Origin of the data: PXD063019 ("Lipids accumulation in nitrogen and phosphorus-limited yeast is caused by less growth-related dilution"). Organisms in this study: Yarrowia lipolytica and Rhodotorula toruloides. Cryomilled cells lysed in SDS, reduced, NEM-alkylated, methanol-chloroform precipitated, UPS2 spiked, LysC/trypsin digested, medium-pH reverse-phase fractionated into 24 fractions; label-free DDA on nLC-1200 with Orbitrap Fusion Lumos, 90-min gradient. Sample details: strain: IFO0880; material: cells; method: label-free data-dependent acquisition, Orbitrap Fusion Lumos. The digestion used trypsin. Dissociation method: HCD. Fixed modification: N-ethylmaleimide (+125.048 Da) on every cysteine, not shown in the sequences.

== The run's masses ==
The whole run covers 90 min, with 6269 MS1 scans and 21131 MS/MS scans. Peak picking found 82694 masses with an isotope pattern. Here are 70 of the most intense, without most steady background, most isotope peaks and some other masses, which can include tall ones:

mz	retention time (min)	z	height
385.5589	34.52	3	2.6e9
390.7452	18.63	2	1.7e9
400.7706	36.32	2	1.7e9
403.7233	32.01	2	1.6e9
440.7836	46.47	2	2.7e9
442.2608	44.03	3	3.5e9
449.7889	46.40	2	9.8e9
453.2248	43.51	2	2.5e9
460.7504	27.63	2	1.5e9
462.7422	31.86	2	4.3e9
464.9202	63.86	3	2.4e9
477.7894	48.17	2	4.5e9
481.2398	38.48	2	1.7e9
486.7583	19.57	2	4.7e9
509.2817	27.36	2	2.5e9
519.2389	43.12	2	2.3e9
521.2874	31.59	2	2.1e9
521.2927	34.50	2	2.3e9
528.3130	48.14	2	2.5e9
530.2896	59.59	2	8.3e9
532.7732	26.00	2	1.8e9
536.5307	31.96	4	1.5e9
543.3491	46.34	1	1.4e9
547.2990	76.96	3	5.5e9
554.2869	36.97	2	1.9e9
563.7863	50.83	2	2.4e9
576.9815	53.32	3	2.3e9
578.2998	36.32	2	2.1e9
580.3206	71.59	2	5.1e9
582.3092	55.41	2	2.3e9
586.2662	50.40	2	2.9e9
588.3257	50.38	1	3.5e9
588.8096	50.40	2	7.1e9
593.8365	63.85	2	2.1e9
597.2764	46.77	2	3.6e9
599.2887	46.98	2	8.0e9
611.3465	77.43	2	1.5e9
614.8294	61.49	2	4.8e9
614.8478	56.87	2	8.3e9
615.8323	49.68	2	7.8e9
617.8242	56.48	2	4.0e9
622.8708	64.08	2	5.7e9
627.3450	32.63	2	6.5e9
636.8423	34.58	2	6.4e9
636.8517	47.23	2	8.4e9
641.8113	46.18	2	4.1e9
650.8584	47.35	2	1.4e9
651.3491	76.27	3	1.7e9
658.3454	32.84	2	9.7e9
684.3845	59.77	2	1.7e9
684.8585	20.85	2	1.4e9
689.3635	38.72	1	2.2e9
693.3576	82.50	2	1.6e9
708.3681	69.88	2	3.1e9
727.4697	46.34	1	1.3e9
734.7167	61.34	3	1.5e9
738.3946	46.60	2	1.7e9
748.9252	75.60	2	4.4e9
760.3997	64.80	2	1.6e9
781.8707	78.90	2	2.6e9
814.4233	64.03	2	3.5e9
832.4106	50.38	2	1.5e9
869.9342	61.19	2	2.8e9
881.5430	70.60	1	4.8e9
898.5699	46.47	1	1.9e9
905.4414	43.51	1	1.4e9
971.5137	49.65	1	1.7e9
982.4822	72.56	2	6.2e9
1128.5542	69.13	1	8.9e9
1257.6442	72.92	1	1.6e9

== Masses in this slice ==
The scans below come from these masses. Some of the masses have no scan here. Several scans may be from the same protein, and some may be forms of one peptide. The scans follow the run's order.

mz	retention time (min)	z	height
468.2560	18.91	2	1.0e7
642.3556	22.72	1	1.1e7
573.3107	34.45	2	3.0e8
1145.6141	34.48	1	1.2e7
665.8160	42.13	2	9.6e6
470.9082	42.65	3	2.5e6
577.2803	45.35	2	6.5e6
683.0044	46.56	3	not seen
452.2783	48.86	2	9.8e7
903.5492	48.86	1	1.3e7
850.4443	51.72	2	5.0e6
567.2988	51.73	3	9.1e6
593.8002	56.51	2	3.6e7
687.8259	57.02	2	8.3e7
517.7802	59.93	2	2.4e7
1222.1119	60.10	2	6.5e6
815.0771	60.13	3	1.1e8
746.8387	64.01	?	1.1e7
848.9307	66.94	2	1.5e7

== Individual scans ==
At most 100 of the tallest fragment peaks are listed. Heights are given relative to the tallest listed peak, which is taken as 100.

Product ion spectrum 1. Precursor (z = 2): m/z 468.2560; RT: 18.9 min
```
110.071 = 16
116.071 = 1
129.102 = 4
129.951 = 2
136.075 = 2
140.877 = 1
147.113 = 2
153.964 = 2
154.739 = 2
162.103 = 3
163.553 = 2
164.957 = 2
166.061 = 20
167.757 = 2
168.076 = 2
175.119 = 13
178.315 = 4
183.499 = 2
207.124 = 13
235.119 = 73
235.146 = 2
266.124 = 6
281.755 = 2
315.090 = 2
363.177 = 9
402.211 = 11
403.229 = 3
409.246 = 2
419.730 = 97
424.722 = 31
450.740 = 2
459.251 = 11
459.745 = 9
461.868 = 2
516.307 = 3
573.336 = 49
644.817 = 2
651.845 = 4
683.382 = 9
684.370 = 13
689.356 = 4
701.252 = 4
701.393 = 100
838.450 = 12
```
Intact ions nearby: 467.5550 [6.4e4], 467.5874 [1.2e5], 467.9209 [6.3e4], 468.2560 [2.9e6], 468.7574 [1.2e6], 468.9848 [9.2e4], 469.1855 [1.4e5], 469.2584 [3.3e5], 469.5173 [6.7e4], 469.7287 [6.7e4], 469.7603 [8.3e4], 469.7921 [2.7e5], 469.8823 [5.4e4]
Identified fragments: no ion series assigned
Best match: unknown

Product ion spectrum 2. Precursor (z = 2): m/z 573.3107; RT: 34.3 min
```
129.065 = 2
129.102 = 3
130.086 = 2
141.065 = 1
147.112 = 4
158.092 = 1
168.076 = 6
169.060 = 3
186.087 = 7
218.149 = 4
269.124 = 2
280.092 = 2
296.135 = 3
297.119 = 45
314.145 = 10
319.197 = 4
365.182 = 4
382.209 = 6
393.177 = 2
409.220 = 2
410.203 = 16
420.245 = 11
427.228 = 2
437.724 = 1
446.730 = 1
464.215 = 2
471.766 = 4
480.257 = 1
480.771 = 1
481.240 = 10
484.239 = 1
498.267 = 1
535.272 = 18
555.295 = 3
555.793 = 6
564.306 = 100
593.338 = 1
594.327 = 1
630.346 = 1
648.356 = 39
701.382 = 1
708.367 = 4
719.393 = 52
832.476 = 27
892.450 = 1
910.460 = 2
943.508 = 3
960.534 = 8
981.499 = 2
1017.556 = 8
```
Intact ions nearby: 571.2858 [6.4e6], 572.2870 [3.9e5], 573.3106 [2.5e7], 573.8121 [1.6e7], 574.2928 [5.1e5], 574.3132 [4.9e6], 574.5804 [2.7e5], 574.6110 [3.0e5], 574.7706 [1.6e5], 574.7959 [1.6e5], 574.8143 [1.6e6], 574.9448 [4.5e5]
Identified fragments:
* 147.11 = y1 +K
* 218.15 = y2 +A
* 319.20 = y3 +T
* 420.25 = y4 +T
* 535.27 = y5 +D
* 648.36 = y6 +L
* 719.39 = y7 +A
* 832.48 = y8 +L
* 960.53 = y9 +Q
* 480.77 = y9++
* 1017.56 = y10 +G
* 186.09 = b2 +QG
* 314.15 = b3 +Q
* 427.23 = b4 +L
* 498.27 = b5 +A
* 129.10 = y1-H2O
* 130.09 = y1-NH3
* 630.35 = y6-H2O
* 701.38 = y7-H2O
* 943.51 = y9-NH3
* 471.77 = y9-H2O++
* 168.08 = b2-H2O
* 169.06 = b2-NH3
* 296.14 = b3-H2O
* 297.12 = b3-NH3
* 409.22 = b4-H2O
* 410.20 = b4-NH3
* 480.26 = b5-H2O
* 481.24 = b5-NH3
* 593.34 = b6-H2O
* 594.33 = b6-NH3
* 708.37 = b7-H2O
* 910.46 = b9-H2O
* 981.50 = b10-H2O
* 158.09 = a2
* 564.31 = prec-H2O++
Best match: QGQLALDTTAK
Posterior probability: 0.99

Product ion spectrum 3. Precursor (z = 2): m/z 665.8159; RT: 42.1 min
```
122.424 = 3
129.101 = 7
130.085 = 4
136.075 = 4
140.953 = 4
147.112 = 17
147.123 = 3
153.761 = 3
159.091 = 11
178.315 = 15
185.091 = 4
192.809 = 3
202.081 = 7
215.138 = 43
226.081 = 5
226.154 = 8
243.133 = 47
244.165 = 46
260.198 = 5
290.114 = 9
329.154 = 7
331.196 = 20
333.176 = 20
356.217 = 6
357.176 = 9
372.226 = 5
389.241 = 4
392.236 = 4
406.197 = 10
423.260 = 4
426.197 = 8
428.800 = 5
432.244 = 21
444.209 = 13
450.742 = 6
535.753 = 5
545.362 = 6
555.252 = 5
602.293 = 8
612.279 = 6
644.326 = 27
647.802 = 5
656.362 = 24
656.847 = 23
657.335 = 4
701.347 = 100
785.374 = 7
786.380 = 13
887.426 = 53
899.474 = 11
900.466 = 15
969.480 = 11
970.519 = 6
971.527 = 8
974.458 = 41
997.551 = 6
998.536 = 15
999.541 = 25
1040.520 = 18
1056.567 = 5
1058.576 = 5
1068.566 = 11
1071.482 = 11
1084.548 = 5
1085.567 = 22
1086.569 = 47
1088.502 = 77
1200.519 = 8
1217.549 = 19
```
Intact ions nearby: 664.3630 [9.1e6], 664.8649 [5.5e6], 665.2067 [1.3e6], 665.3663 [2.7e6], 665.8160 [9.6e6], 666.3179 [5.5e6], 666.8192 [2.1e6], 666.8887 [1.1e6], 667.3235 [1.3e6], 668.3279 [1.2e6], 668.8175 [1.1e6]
Identified fragments:
* 147.11 = y1 +K
* 333.18 = y3 +GE
* 432.24 = y4 +V
* 644.33 = y6 +PD
* 701.35 = y7 +G
* 887.43 = y8 +W
* 974.46 = y9 +S
* 1088.50 = y10 +N
* 1217.55 = y11 +E
* 243.13 = b2 +IE
* 357.18 = b3 +N
* 444.21 = b4 +S
* 129.10 = y1-H2O
* 130.09 = y1-NH3
* 1071.48 = y10-NH3
* 535.75 = y10-H2O++
* 1200.52 = y11-NH3
* 426.20 = b4-H2O
* 612.28 = b5-H2O
* 215.14 = a2
* 202.08 = int(NS)
* 159.09 = imm W
Best match: IENSWGPDVGEK
Posterior probability: 0.99

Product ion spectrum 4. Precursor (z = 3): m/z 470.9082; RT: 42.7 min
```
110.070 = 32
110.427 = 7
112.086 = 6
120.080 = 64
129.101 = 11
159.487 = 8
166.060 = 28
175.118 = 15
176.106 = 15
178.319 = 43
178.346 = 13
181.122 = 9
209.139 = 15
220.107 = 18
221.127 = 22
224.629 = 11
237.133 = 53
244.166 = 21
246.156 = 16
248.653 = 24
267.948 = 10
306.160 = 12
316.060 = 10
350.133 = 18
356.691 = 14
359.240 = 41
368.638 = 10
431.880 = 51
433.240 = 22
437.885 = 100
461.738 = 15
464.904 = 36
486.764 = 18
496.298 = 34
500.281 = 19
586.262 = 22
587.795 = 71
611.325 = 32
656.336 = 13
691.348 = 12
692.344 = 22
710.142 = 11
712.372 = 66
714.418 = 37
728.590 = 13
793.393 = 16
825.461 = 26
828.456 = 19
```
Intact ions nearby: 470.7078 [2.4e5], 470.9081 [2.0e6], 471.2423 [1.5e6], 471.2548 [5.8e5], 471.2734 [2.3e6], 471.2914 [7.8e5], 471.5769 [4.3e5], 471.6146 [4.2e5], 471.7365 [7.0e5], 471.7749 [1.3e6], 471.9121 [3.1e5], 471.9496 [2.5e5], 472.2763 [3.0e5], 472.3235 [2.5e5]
Identified fragments:
* 175.12 = y1 +R
* 246.16 = y2 +A
* 359.24 = y3 +L
* 496.30 = y4 +H
* 248.65 = y4++
* 611.33 = y5 +D
* 712.37 = y6 +T
* 356.69 = y6++
* 825.46 = y7 +I
* 486.76 = y8++ +F
* 587.80 = y10++ +SN[Deamidated]
* 437.89 = y11+++ +H
* 237.13 = b2 +VH
* 586.26 = b5 +SN[Deamidated]F
* 209.14 = a2
* 464.90 = prec-H2O+++
* 350.13 = int(SN[Deamidated]F)
* 110.07 = imm H
* 112.09 = imm R-NH3
* 120.08 = imm F
Best match: VHSN[Deamidated]FITDHLAR
Posterior probability: 0.95

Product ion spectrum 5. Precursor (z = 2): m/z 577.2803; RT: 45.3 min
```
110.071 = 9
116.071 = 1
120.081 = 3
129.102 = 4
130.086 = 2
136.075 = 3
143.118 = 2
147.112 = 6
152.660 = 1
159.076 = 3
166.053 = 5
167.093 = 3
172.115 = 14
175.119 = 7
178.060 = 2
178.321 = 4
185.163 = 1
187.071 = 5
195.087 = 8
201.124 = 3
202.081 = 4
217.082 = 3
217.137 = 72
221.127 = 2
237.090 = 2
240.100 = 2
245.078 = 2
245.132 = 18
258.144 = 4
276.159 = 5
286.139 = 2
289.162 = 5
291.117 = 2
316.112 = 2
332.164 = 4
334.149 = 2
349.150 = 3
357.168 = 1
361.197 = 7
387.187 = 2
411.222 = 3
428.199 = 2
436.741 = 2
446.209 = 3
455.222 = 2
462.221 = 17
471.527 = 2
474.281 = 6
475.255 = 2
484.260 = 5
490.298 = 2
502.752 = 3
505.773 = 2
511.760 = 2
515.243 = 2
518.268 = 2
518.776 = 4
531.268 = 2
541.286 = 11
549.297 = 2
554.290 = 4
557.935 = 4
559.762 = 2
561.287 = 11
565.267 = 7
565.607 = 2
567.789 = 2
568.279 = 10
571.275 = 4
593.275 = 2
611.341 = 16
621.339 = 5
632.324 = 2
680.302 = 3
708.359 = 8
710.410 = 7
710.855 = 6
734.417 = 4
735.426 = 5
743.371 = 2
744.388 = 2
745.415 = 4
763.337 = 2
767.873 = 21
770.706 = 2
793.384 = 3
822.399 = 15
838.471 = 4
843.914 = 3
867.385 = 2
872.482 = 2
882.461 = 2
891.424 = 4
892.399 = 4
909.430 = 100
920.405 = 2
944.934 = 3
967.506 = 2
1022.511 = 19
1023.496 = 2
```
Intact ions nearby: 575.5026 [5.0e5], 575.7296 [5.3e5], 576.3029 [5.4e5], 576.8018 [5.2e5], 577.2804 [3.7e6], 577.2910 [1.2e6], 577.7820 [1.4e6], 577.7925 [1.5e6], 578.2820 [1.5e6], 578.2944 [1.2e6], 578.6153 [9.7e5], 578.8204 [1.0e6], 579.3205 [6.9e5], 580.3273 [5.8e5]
Identified fragments:
* 147.11 = y1 +K
* 276.16 = y2 +E
* 462.22 = y4 +GE
* 561.29 = y5 +V
* 708.36 = y6 +F
* 822.40 = y7 +N
* 909.43 = y8 +S
* 455.22 = y8++
* 1022.51 = y9 +L
* 511.76 = y9++
* 245.13 = b2 +ML
* 332.16 = b3 +S
* 446.21 = b4 +N
* 593.28 = b5 +F
* 129.10 = y1-H2O
* 130.09 = y1-NH3
* 258.14 = y2-H2O
* 387.19 = y3-H2O
* 891.42 = y8-H2O
* 892.40 = y8-NH3
* 502.75 = y9-H2O++
* 428.20 = b4-H2O
* 217.14 = a2
* 568.28 = prec-H2O++
* 159.08 = int(GE-CO)
* 187.07 = int(GE)
* 201.12 = int(LS)
* 202.08 = int(SN)
* 286.14 = int(VGE)
* 316.11 = int(GEE)
* 349.15 = int(SNF)
* 120.08 = imm F
Best match: MLSNFVGEEK
Posterior probability: 0.99

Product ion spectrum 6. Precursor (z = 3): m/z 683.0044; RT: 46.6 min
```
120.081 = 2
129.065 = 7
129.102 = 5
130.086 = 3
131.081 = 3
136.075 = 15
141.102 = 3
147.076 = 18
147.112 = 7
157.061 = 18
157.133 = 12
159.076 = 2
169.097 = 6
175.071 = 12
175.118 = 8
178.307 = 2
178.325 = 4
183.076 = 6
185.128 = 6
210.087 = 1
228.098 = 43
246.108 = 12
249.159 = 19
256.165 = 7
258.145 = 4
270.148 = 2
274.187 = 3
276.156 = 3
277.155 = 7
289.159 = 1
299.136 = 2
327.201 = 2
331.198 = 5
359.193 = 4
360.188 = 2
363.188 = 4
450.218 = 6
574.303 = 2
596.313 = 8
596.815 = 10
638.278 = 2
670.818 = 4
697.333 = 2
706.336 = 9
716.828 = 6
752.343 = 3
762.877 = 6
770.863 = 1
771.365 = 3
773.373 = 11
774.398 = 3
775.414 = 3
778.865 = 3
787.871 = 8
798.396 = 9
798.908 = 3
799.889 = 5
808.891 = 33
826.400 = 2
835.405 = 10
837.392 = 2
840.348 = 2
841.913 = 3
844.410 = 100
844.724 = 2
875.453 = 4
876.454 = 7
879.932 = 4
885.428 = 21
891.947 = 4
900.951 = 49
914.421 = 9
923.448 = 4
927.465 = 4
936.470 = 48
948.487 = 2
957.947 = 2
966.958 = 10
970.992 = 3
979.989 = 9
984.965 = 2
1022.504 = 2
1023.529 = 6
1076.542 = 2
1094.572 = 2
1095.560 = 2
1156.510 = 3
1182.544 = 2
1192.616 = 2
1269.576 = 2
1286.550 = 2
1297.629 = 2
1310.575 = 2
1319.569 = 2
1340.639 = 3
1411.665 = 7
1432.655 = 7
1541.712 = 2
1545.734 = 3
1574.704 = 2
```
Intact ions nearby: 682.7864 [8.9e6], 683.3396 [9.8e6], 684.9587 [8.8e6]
Identified fragments:
* 175.12 = y1 +R
* 1432.66 = y11
* 716.83 = y11++
* 1545.73 = y12 +L
* 773.37 = y12++
* 808.89 = y13++ +A
* 844.41 = y14++ +A
* 900.95 = y15++ +I
* 936.47 = y16++ +A
* 979.99 = y17++ +S
* 175.07 = b2 +SS
* 246.11 = b3 +A
* 359.19 = b4 +I
* 799.89 = y13-H2O++
* 835.41 = y14-H2O++
* 891.95 = y15-H2O++
* 927.47 = y16-H2O++
* 970.99 = y17-H2O++
* 157.06 = b2-H2O
* 228.10 = b3-H2O
* 147.08 = a2
* 131.08 = int(SA-CO)
* 157.13 = int(AI-CO)
* 159.08 = int(SA)
* 185.13 = int(AI)
* 327.20 = int(AIAA)
Best match: SSAIAALCSSEKDELIQR with an M+1 precursor
Posterior probability: 0.85
Lower-ranked matches: something else (confidence 0.15)

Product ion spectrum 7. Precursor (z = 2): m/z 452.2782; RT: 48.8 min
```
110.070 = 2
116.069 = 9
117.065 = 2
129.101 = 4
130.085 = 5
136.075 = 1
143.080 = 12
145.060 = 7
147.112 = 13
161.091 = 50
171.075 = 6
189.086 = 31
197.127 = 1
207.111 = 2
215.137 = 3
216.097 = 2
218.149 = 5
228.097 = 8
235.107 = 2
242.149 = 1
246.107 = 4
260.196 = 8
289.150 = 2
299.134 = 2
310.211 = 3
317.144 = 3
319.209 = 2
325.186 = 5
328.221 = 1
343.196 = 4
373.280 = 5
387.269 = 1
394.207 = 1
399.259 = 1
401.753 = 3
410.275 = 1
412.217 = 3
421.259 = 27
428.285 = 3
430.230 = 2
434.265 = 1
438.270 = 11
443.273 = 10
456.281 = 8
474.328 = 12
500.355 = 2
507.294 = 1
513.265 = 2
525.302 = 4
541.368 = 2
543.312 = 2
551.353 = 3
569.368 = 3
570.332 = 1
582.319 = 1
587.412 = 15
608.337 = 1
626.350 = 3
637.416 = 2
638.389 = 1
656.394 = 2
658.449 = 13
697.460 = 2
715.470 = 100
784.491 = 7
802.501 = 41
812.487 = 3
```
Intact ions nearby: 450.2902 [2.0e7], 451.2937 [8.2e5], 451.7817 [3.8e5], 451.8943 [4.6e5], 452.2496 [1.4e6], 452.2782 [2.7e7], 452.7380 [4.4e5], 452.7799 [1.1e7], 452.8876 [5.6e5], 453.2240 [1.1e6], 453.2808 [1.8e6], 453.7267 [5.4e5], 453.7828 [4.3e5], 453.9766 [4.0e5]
Identified fragments:
* 147.11 = y1 +K
* 260.20 = y2 +I
* 373.28 = y3 +L
* 474.33 = y4 +T
* 587.41 = y5 +L
* 658.45 = y6 +A
* 715.47 = y7 +G
* 802.50 = y8 +S
* 401.75 = y8++
* 189.09 = b2 +TS
* 246.11 = b3 +G
* 317.14 = b4 +A
* 430.23 = b5 +L
* 129.10 = y1-H2O
* 130.09 = y1-NH3
* 697.46 = y7-H2O
* 784.49 = y8-H2O
* 171.08 = b2-H2O
* 228.10 = b3-H2O
* 299.13 = b4-H2O
* 412.22 = b5-H2O
* 513.27 = b6-H2O
* 626.35 = b7-H2O
* 161.09 = a2
* 289.15 = a4
* 443.27 = prec-H2O++
* 117.07 = int(SG-CO)
* 145.06 = int(SG)
* 197.13 = int(LT-H2O)
* 215.14 = int(LT)
* 216.10 = int(SGA)
* 242.15 = int(GAL)
* 310.21 = int(LTL-H2O)
* 328.22 = int(LTL)
* 343.20 = int(GALT)
* 399.26 = int(ALTL)
Best match: TSGALTLIK
Posterior probability: 0.99

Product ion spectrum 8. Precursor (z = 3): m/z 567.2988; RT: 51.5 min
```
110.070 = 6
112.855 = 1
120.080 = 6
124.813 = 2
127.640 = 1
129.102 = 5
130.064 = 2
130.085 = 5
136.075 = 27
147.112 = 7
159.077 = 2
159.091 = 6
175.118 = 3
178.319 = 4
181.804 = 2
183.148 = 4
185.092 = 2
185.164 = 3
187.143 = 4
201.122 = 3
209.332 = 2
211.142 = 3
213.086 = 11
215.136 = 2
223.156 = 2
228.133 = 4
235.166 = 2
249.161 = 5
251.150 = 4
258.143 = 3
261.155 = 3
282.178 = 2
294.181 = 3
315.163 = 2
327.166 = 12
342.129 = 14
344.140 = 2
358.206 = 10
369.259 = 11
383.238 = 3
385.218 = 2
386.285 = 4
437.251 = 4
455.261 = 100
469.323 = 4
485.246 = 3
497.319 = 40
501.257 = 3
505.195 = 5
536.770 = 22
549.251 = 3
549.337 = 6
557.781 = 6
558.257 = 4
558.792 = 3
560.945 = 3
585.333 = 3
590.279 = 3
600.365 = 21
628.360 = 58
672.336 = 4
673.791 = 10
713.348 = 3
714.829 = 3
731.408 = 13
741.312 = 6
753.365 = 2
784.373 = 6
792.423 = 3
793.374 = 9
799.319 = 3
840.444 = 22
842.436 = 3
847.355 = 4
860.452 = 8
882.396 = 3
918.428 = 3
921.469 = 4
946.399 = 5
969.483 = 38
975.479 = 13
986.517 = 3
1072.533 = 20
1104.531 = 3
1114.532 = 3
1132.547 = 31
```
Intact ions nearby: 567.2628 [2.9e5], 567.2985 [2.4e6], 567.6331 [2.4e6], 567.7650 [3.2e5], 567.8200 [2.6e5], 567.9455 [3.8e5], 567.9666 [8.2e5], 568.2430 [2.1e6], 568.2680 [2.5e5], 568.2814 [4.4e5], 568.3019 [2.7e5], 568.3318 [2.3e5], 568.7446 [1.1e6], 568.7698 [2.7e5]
Identified fragments:
* 147.11 = y1 +K
* 261.16 = y2 +N
* 358.21 = y3 +P
* 455.26 = y4 +P
* 228.13 = y4++
* 731.41 = y6 +YL
* 860.45 = y7 +E
* 975.48 = y8 +D
* 1072.53 = y9 +P
* 536.77 = y9++
* 369.26 = b3 +RIV
* 497.32 = b4 +Q
* 249.16 = b4++
* 628.36 = b5 +M
* 840.44 = b7 +PD
* 969.48 = b8 +E
* 485.25 = b8++
* 1132.55 = b9 +Y
* 129.10 = y1-H2O
* 130.09 = y1-NH3
* 437.25 = y4-H2O
* 842.44 = y7-H2O
* 1114.53 = b9-H2O
* 558.26 = b9-NH3++
* 469.32 = a4
* 600.37 = a5
* 185.09 = int(PD-CO)
* 213.09 = int(PD)
* 342.13 = int(PDE)
* 505.20 = int(PDEY)
* 136.08 = imm Y
Best match: RIVQMPDEYLPPNK
Posterior probability: 0.99

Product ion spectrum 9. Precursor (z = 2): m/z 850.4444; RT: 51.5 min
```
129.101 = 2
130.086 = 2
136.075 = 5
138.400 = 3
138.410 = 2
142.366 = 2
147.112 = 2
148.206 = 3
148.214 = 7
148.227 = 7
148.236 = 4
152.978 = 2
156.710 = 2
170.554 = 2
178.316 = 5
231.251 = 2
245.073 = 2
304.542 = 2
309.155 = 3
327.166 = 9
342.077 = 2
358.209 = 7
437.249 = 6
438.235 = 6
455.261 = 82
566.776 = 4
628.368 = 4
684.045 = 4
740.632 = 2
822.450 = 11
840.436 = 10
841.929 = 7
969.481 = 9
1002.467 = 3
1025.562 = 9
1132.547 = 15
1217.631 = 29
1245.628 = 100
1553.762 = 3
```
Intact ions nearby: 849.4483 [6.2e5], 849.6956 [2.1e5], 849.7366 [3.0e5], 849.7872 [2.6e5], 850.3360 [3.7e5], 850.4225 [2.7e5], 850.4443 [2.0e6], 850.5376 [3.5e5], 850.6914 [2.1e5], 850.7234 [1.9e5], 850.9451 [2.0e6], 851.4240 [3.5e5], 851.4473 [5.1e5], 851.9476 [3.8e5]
Same neutral mass as scan 8, at another charge and at about the same time. Shared peaks include that scan's b5, b7, b8, b9, y1, y3 and y4.
Identified fragments:
* 147.11 = y1 +K
* 358.21 = y3 +PN
* 455.26 = y4 +P
* 628.37 = b5
* 840.44 = b7 +PD
* 969.48 = b8 +E
* 1132.55 = b9 +Y
* 566.78 = b9++
* 1245.63 = b10 +L
* 1553.76 = b13 +PPN
* 129.10 = y1-H2O
* 130.09 = y1-NH3
* 437.25 = y4-H2O
* 438.24 = y4-NH3
* 1217.63 = a10
* 841.93 = prec-NH3++
* 309.16 = int(PPN)
* 136.08 = imm Y
Best match: RIVQMPDEYLPPNK
Posterior probability: 0.99

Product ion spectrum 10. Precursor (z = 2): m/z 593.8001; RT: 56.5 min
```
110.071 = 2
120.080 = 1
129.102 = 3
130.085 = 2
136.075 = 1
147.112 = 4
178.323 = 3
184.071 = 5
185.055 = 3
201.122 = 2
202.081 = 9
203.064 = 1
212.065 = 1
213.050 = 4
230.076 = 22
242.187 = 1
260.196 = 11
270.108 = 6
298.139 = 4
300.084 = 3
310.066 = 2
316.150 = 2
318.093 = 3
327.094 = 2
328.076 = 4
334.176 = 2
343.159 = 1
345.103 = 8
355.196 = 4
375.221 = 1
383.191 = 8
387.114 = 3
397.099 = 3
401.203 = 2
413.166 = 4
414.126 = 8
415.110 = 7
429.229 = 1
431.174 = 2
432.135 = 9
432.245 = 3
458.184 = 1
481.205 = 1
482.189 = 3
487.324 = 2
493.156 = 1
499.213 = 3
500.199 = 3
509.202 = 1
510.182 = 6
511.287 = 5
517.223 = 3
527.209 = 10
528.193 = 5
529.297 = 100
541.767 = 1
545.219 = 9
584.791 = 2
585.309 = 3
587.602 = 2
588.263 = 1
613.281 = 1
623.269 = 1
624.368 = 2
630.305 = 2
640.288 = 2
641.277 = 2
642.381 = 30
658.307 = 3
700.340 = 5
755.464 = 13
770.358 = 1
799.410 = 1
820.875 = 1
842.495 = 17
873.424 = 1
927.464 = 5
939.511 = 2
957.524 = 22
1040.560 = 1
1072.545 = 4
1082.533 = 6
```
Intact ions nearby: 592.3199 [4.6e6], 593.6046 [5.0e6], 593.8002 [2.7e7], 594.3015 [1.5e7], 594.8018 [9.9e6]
Identified fragments:
* 147.11 = y1 +K
* 260.20 = y2 +L
* 375.22 = y3 +D
* 432.25 = y4 +G
* 529.30 = y5 +P
* 642.38 = y6 +I
* 755.46 = y7 +L
* 842.50 = y8 +S
* 957.52 = y9 +D
* 1072.55 = y10 +D
* 230.08 = b2 +ND
* 345.10 = b3 +D
* 432.14 = b4 +S
* 545.22 = b5 +L
* 658.31 = b6 +I
* 129.10 = y1-H2O
* 130.09 = y1-NH3
* 242.19 = y2-H2O
* 511.29 = y5-H2O
* 624.37 = y6-H2O
* 939.51 = y9-H2O
* 212.07 = b2-H2O
* 213.05 = b2-NH3
* 327.09 = b3-H2O
* 328.08 = b3-NH3
* 414.13 = b4-H2O
* 415.11 = b4-NH3
* 527.21 = b5-H2O
* 528.19 = b5-NH3
* 640.29 = b6-H2O
* 641.28 = b6-NH3
* 202.08 = a2
* 517.22 = a5
* 630.31 = a6
* 584.79 = prec-H2O++
* 185.06 = int(DS-H2O)
* 201.12 = int(SL)
* 203.06 = int(DS)
* 270.11 = int(PGD)
* 298.14 = int(DSL-H2O)
* 300.08 = int(DDS-H2O)
* 316.15 = int(DSL)
* 318.09 = int(DDS)
* 383.19 = int(IPGD)
* 431.17 = int(DDSL)
Best match: NDDSLIPGDLK
Posterior probability: 0.99

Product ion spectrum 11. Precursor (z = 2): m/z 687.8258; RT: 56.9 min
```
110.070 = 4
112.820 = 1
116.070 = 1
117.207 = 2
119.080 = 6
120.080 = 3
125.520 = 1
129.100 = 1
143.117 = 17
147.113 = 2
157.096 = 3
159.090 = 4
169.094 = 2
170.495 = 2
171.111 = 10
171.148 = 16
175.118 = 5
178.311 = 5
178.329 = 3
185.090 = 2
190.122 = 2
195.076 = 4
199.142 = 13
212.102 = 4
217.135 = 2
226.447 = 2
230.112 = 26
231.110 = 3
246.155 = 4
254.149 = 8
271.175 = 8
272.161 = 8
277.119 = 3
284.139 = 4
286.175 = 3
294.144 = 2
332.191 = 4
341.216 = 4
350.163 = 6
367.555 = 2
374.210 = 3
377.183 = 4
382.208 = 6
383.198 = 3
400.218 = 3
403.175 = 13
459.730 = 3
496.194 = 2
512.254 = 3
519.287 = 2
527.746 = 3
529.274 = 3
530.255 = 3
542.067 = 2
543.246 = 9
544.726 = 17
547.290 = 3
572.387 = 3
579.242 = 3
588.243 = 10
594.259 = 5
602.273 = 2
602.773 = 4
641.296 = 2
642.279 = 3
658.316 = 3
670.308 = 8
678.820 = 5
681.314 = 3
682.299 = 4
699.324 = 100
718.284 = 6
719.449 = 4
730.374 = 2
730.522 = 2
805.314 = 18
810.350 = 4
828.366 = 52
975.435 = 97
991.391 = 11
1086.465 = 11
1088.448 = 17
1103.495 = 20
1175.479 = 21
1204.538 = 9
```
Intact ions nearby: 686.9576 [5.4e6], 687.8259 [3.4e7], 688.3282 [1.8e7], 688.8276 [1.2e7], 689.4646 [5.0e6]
Identified fragments:
* 175.12 = y1 +R
* 246.16 = y2 +A
* 374.21 = y3 +Q
* 602.27 = y4 +C
* 699.32 = y5 +P
* 350.16 = y5++
* 828.37 = y6 +E
* 975.44 = y7 +F
* 1103.50 = y8 +Q
* 1204.54 = y9 +T
* 602.77 = y9++
* 171.11 = b2 +GL
* 272.16 = b3 +T
* 400.22 = b4 +Q
* 547.29 = b5 +F
* 682.30 = y5-NH3
* 810.35 = y6-H2O
* 1086.47 = y8-NH3
* 543.25 = y8-H2O++
* 594.26 = y9-NH3++
* 254.15 = b3-H2O
* 382.21 = b4-H2O
* 383.20 = b4-NH3
* 529.27 = b5-H2O
* 530.26 = b5-NH3
* 658.32 = b6-H2O
* 143.12 = a2
* 678.82 = prec-H2O++
* 212.10 = int(TQ-H2O)
* 230.11 = int(TQ)
* 277.12 = int(FE)
* 377.18 = int(TQF)
* 120.08 = imm F
Best match: GLTQFEPCQAR
Posterior probability: 0.99

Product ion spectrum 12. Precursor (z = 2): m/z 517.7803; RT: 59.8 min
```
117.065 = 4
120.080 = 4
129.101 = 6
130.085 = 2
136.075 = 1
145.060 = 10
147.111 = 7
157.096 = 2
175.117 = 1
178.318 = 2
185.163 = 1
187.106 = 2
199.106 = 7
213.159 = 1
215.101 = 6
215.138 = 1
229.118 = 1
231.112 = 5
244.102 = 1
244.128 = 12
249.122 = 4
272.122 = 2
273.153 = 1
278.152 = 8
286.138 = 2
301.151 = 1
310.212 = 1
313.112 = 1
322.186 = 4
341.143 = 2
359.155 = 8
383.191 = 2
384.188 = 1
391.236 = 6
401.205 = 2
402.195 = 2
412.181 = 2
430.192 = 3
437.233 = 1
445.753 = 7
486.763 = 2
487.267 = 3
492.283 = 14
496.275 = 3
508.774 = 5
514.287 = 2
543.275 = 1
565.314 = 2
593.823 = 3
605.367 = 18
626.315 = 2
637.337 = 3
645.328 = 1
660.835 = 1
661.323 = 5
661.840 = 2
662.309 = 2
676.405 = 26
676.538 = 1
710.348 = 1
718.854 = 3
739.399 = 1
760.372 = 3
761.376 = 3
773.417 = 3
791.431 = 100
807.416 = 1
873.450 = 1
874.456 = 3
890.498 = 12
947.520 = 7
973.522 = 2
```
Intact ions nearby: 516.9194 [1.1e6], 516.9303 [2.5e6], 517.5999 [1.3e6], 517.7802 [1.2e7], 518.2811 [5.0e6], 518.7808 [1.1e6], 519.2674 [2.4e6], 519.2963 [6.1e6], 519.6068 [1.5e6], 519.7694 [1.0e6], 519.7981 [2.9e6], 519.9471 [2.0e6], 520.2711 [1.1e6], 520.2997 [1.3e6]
Identified fragments:
* 147.11 = y1 +K
* 278.15 = y2 +M
* 391.24 = y3 +L
* 492.28 = y4 +T
* 605.37 = y5 +L
* 676.41 = y6 +A
* 791.43 = y7 +D
* 890.50 = y8 +V
* 445.75 = y8++
* 947.52 = y9 +G
* 145.06 = b2 +SG
* 244.13 = b3 +V
* 359.16 = b4 +D
* 430.19 = b5 +A
* 543.28 = b6 +L
* 129.10 = y1-H2O
* 130.09 = y1-NH3
* 773.42 = y7-H2O
* 341.14 = b4-H2O
* 412.18 = b5-H2O
* 626.32 = b7-H2O
* 739.40 = b8-H2O
* 117.07 = a2
* 402.20 = a5
* 508.77 = prec-H2O++
* 157.10 = int(GV)
* 187.11 = int(VD-CO)
* 215.10 = int(VD)
* 215.14 = int(LT)
* 272.12 = int(GVD)
* 286.14 = int(VDA)
Best match: SGVDALTLMK
Posterior probability: 0.99

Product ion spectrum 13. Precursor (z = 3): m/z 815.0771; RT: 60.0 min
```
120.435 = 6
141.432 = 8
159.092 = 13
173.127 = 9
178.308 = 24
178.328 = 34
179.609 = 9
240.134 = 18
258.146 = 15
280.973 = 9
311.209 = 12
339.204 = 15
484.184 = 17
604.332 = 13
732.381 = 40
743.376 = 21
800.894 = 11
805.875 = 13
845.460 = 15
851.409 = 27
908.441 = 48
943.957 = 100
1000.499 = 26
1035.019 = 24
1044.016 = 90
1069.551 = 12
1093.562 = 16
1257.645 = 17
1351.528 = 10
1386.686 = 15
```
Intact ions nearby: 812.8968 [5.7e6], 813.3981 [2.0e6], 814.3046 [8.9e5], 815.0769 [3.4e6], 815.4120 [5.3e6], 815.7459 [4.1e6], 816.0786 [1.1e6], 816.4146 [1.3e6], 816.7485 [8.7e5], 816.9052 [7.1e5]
Identified fragments:
* 604.33 = y6
* 732.38 = y8 +GA
* 845.46 = y9 +L
* 1069.55 = y11 +SH
* 1257.65 = y13 +ST
* 1386.69 = y14 +E
* 743.38 = y15++ +V
* 800.89 = y16++ +D
* 851.41 = y17++ +T
* 908.44 = y18++ +N
* 943.96 = y19++ +A
* 1000.50 = y20++ +L
* 1044.02 = y21++ +S
* 1093.56 = y22++ +V
* 258.15 = b3 +VGT
* 1035.02 = y21-H2O++
* 240.13 = b3-H2O
* 339.20 = b4-H2O
Best match: VGTVSLANTDVESTSHLGAGGAFPR
Posterior probability: 0.99

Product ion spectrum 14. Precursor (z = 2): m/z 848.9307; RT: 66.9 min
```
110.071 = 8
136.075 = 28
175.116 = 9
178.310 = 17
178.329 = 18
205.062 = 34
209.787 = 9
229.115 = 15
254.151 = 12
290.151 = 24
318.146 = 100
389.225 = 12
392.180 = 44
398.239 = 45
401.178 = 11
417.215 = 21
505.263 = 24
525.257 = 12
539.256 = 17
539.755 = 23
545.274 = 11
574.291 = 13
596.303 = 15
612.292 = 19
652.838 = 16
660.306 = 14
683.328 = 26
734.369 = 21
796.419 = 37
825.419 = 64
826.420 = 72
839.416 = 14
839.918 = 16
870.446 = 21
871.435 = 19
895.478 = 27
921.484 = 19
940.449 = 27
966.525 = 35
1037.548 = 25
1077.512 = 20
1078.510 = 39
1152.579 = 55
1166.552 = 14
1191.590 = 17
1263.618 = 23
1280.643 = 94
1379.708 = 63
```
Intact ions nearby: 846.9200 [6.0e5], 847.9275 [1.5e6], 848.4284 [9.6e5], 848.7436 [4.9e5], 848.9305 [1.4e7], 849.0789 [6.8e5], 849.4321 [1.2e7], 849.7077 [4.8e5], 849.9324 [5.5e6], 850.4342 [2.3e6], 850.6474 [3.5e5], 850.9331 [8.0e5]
Identified fragments:
* 525.26 = y5
* 612.29 = y6 +S
* 683.33 = y7 +A
* 796.42 = y8 +L
* 895.48 = y9 +V
* 966.53 = y10 +A
* 1037.55 = y11 +A
* 1152.58 = y12 +D
* 1280.64 = y13 +Q
* 1379.71 = y14 +V
* 205.06 = b2 +M[Oxidation]G
* 318.15 = b3 +L
* 417.22 = b4 +V
* 545.27 = b5 +Q
* 660.31 = b6 +D
* 1263.62 = y13-NH3
* 596.30 = b6-CH4SO
* 290.15 = a3
* 839.92 = prec-H2O++
* 398.24 = int(GLVQ)
* 136.08 = imm Y
Best match: M[Oxidation]GLVQDAAVLASSGYAK
Posterior probability: 0.99

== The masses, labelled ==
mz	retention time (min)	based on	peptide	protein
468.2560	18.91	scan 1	no label	-
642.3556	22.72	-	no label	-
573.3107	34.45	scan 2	QGQLALDTTAK	Aminopeptidase (A0A0K3C7F8)
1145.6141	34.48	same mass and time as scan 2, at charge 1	QGQLALDTTAK	Aminopeptidase (A0A0K3C7F8)
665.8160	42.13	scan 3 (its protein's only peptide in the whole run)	IENSWGPDVGEK	Cysteine proteinase 1, mitochondrial (A0A2T0A8B8) (rests on one peptide)
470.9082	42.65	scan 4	VHSN[Deamidated]FITDHLAR	Aminopeptidase (A0A0K3C7F8)
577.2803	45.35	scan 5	MLSNFVGEEK	Aminopeptidase (A0A0K3C7F8)
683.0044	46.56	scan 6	SSAIAALCSSEKDELIQR with an M+1 precursor	Aminopeptidase (A0A0K3C7F8)
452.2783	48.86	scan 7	TSGALTLIK	Aminopeptidase (A0A0K3C7F8)
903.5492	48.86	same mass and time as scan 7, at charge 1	TSGALTLIK	Aminopeptidase (A0A0K3C7F8)
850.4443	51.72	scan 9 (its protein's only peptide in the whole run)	RIVQMPDEYLPPNK	RHTO0S08e05204g1_1 (A0A061B7A1) (rests on one peptide)
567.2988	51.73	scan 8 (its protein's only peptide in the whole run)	RIVQMPDEYLPPNK	RHTO0S08e05204g1_1 (A0A061B7A1) (rests on one peptide)
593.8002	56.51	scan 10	NDDSLIPGDLK	Aminopeptidase (A0A0K3C7F8)
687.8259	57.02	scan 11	GLTQFEPCQAR	Aminopeptidase (A0A0K3C7F8)
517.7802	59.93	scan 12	SGVDALTLMK	Aminopeptidase (A0A0K3C7F8)
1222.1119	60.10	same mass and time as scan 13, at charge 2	VGTVSLANTDVESTSHLGAGGAFPR	Aminopeptidase (A0A0K3C7F8)
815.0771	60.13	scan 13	VGTVSLANTDVESTSHLGAGGAFPR	Aminopeptidase (A0A0K3C7F8)
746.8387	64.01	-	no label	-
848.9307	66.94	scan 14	M[Oxidation]GLVQDAAVLASSGYAK	Aminopeptidase (A0A0K3C7F8)

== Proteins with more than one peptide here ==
- Scans 2, 4, 5, 6, 7, 10, 11, 12, 13 and 14: 10 peptides of Aminopeptidase (FGENESH: predicted gene_1.624, A0A0K3C7F8). These scans cover residues 140-150, 173-197, 293-303, 412-423, 464-473, 503-512, 635-660, 757-767 and 800-817 of its 938 residues.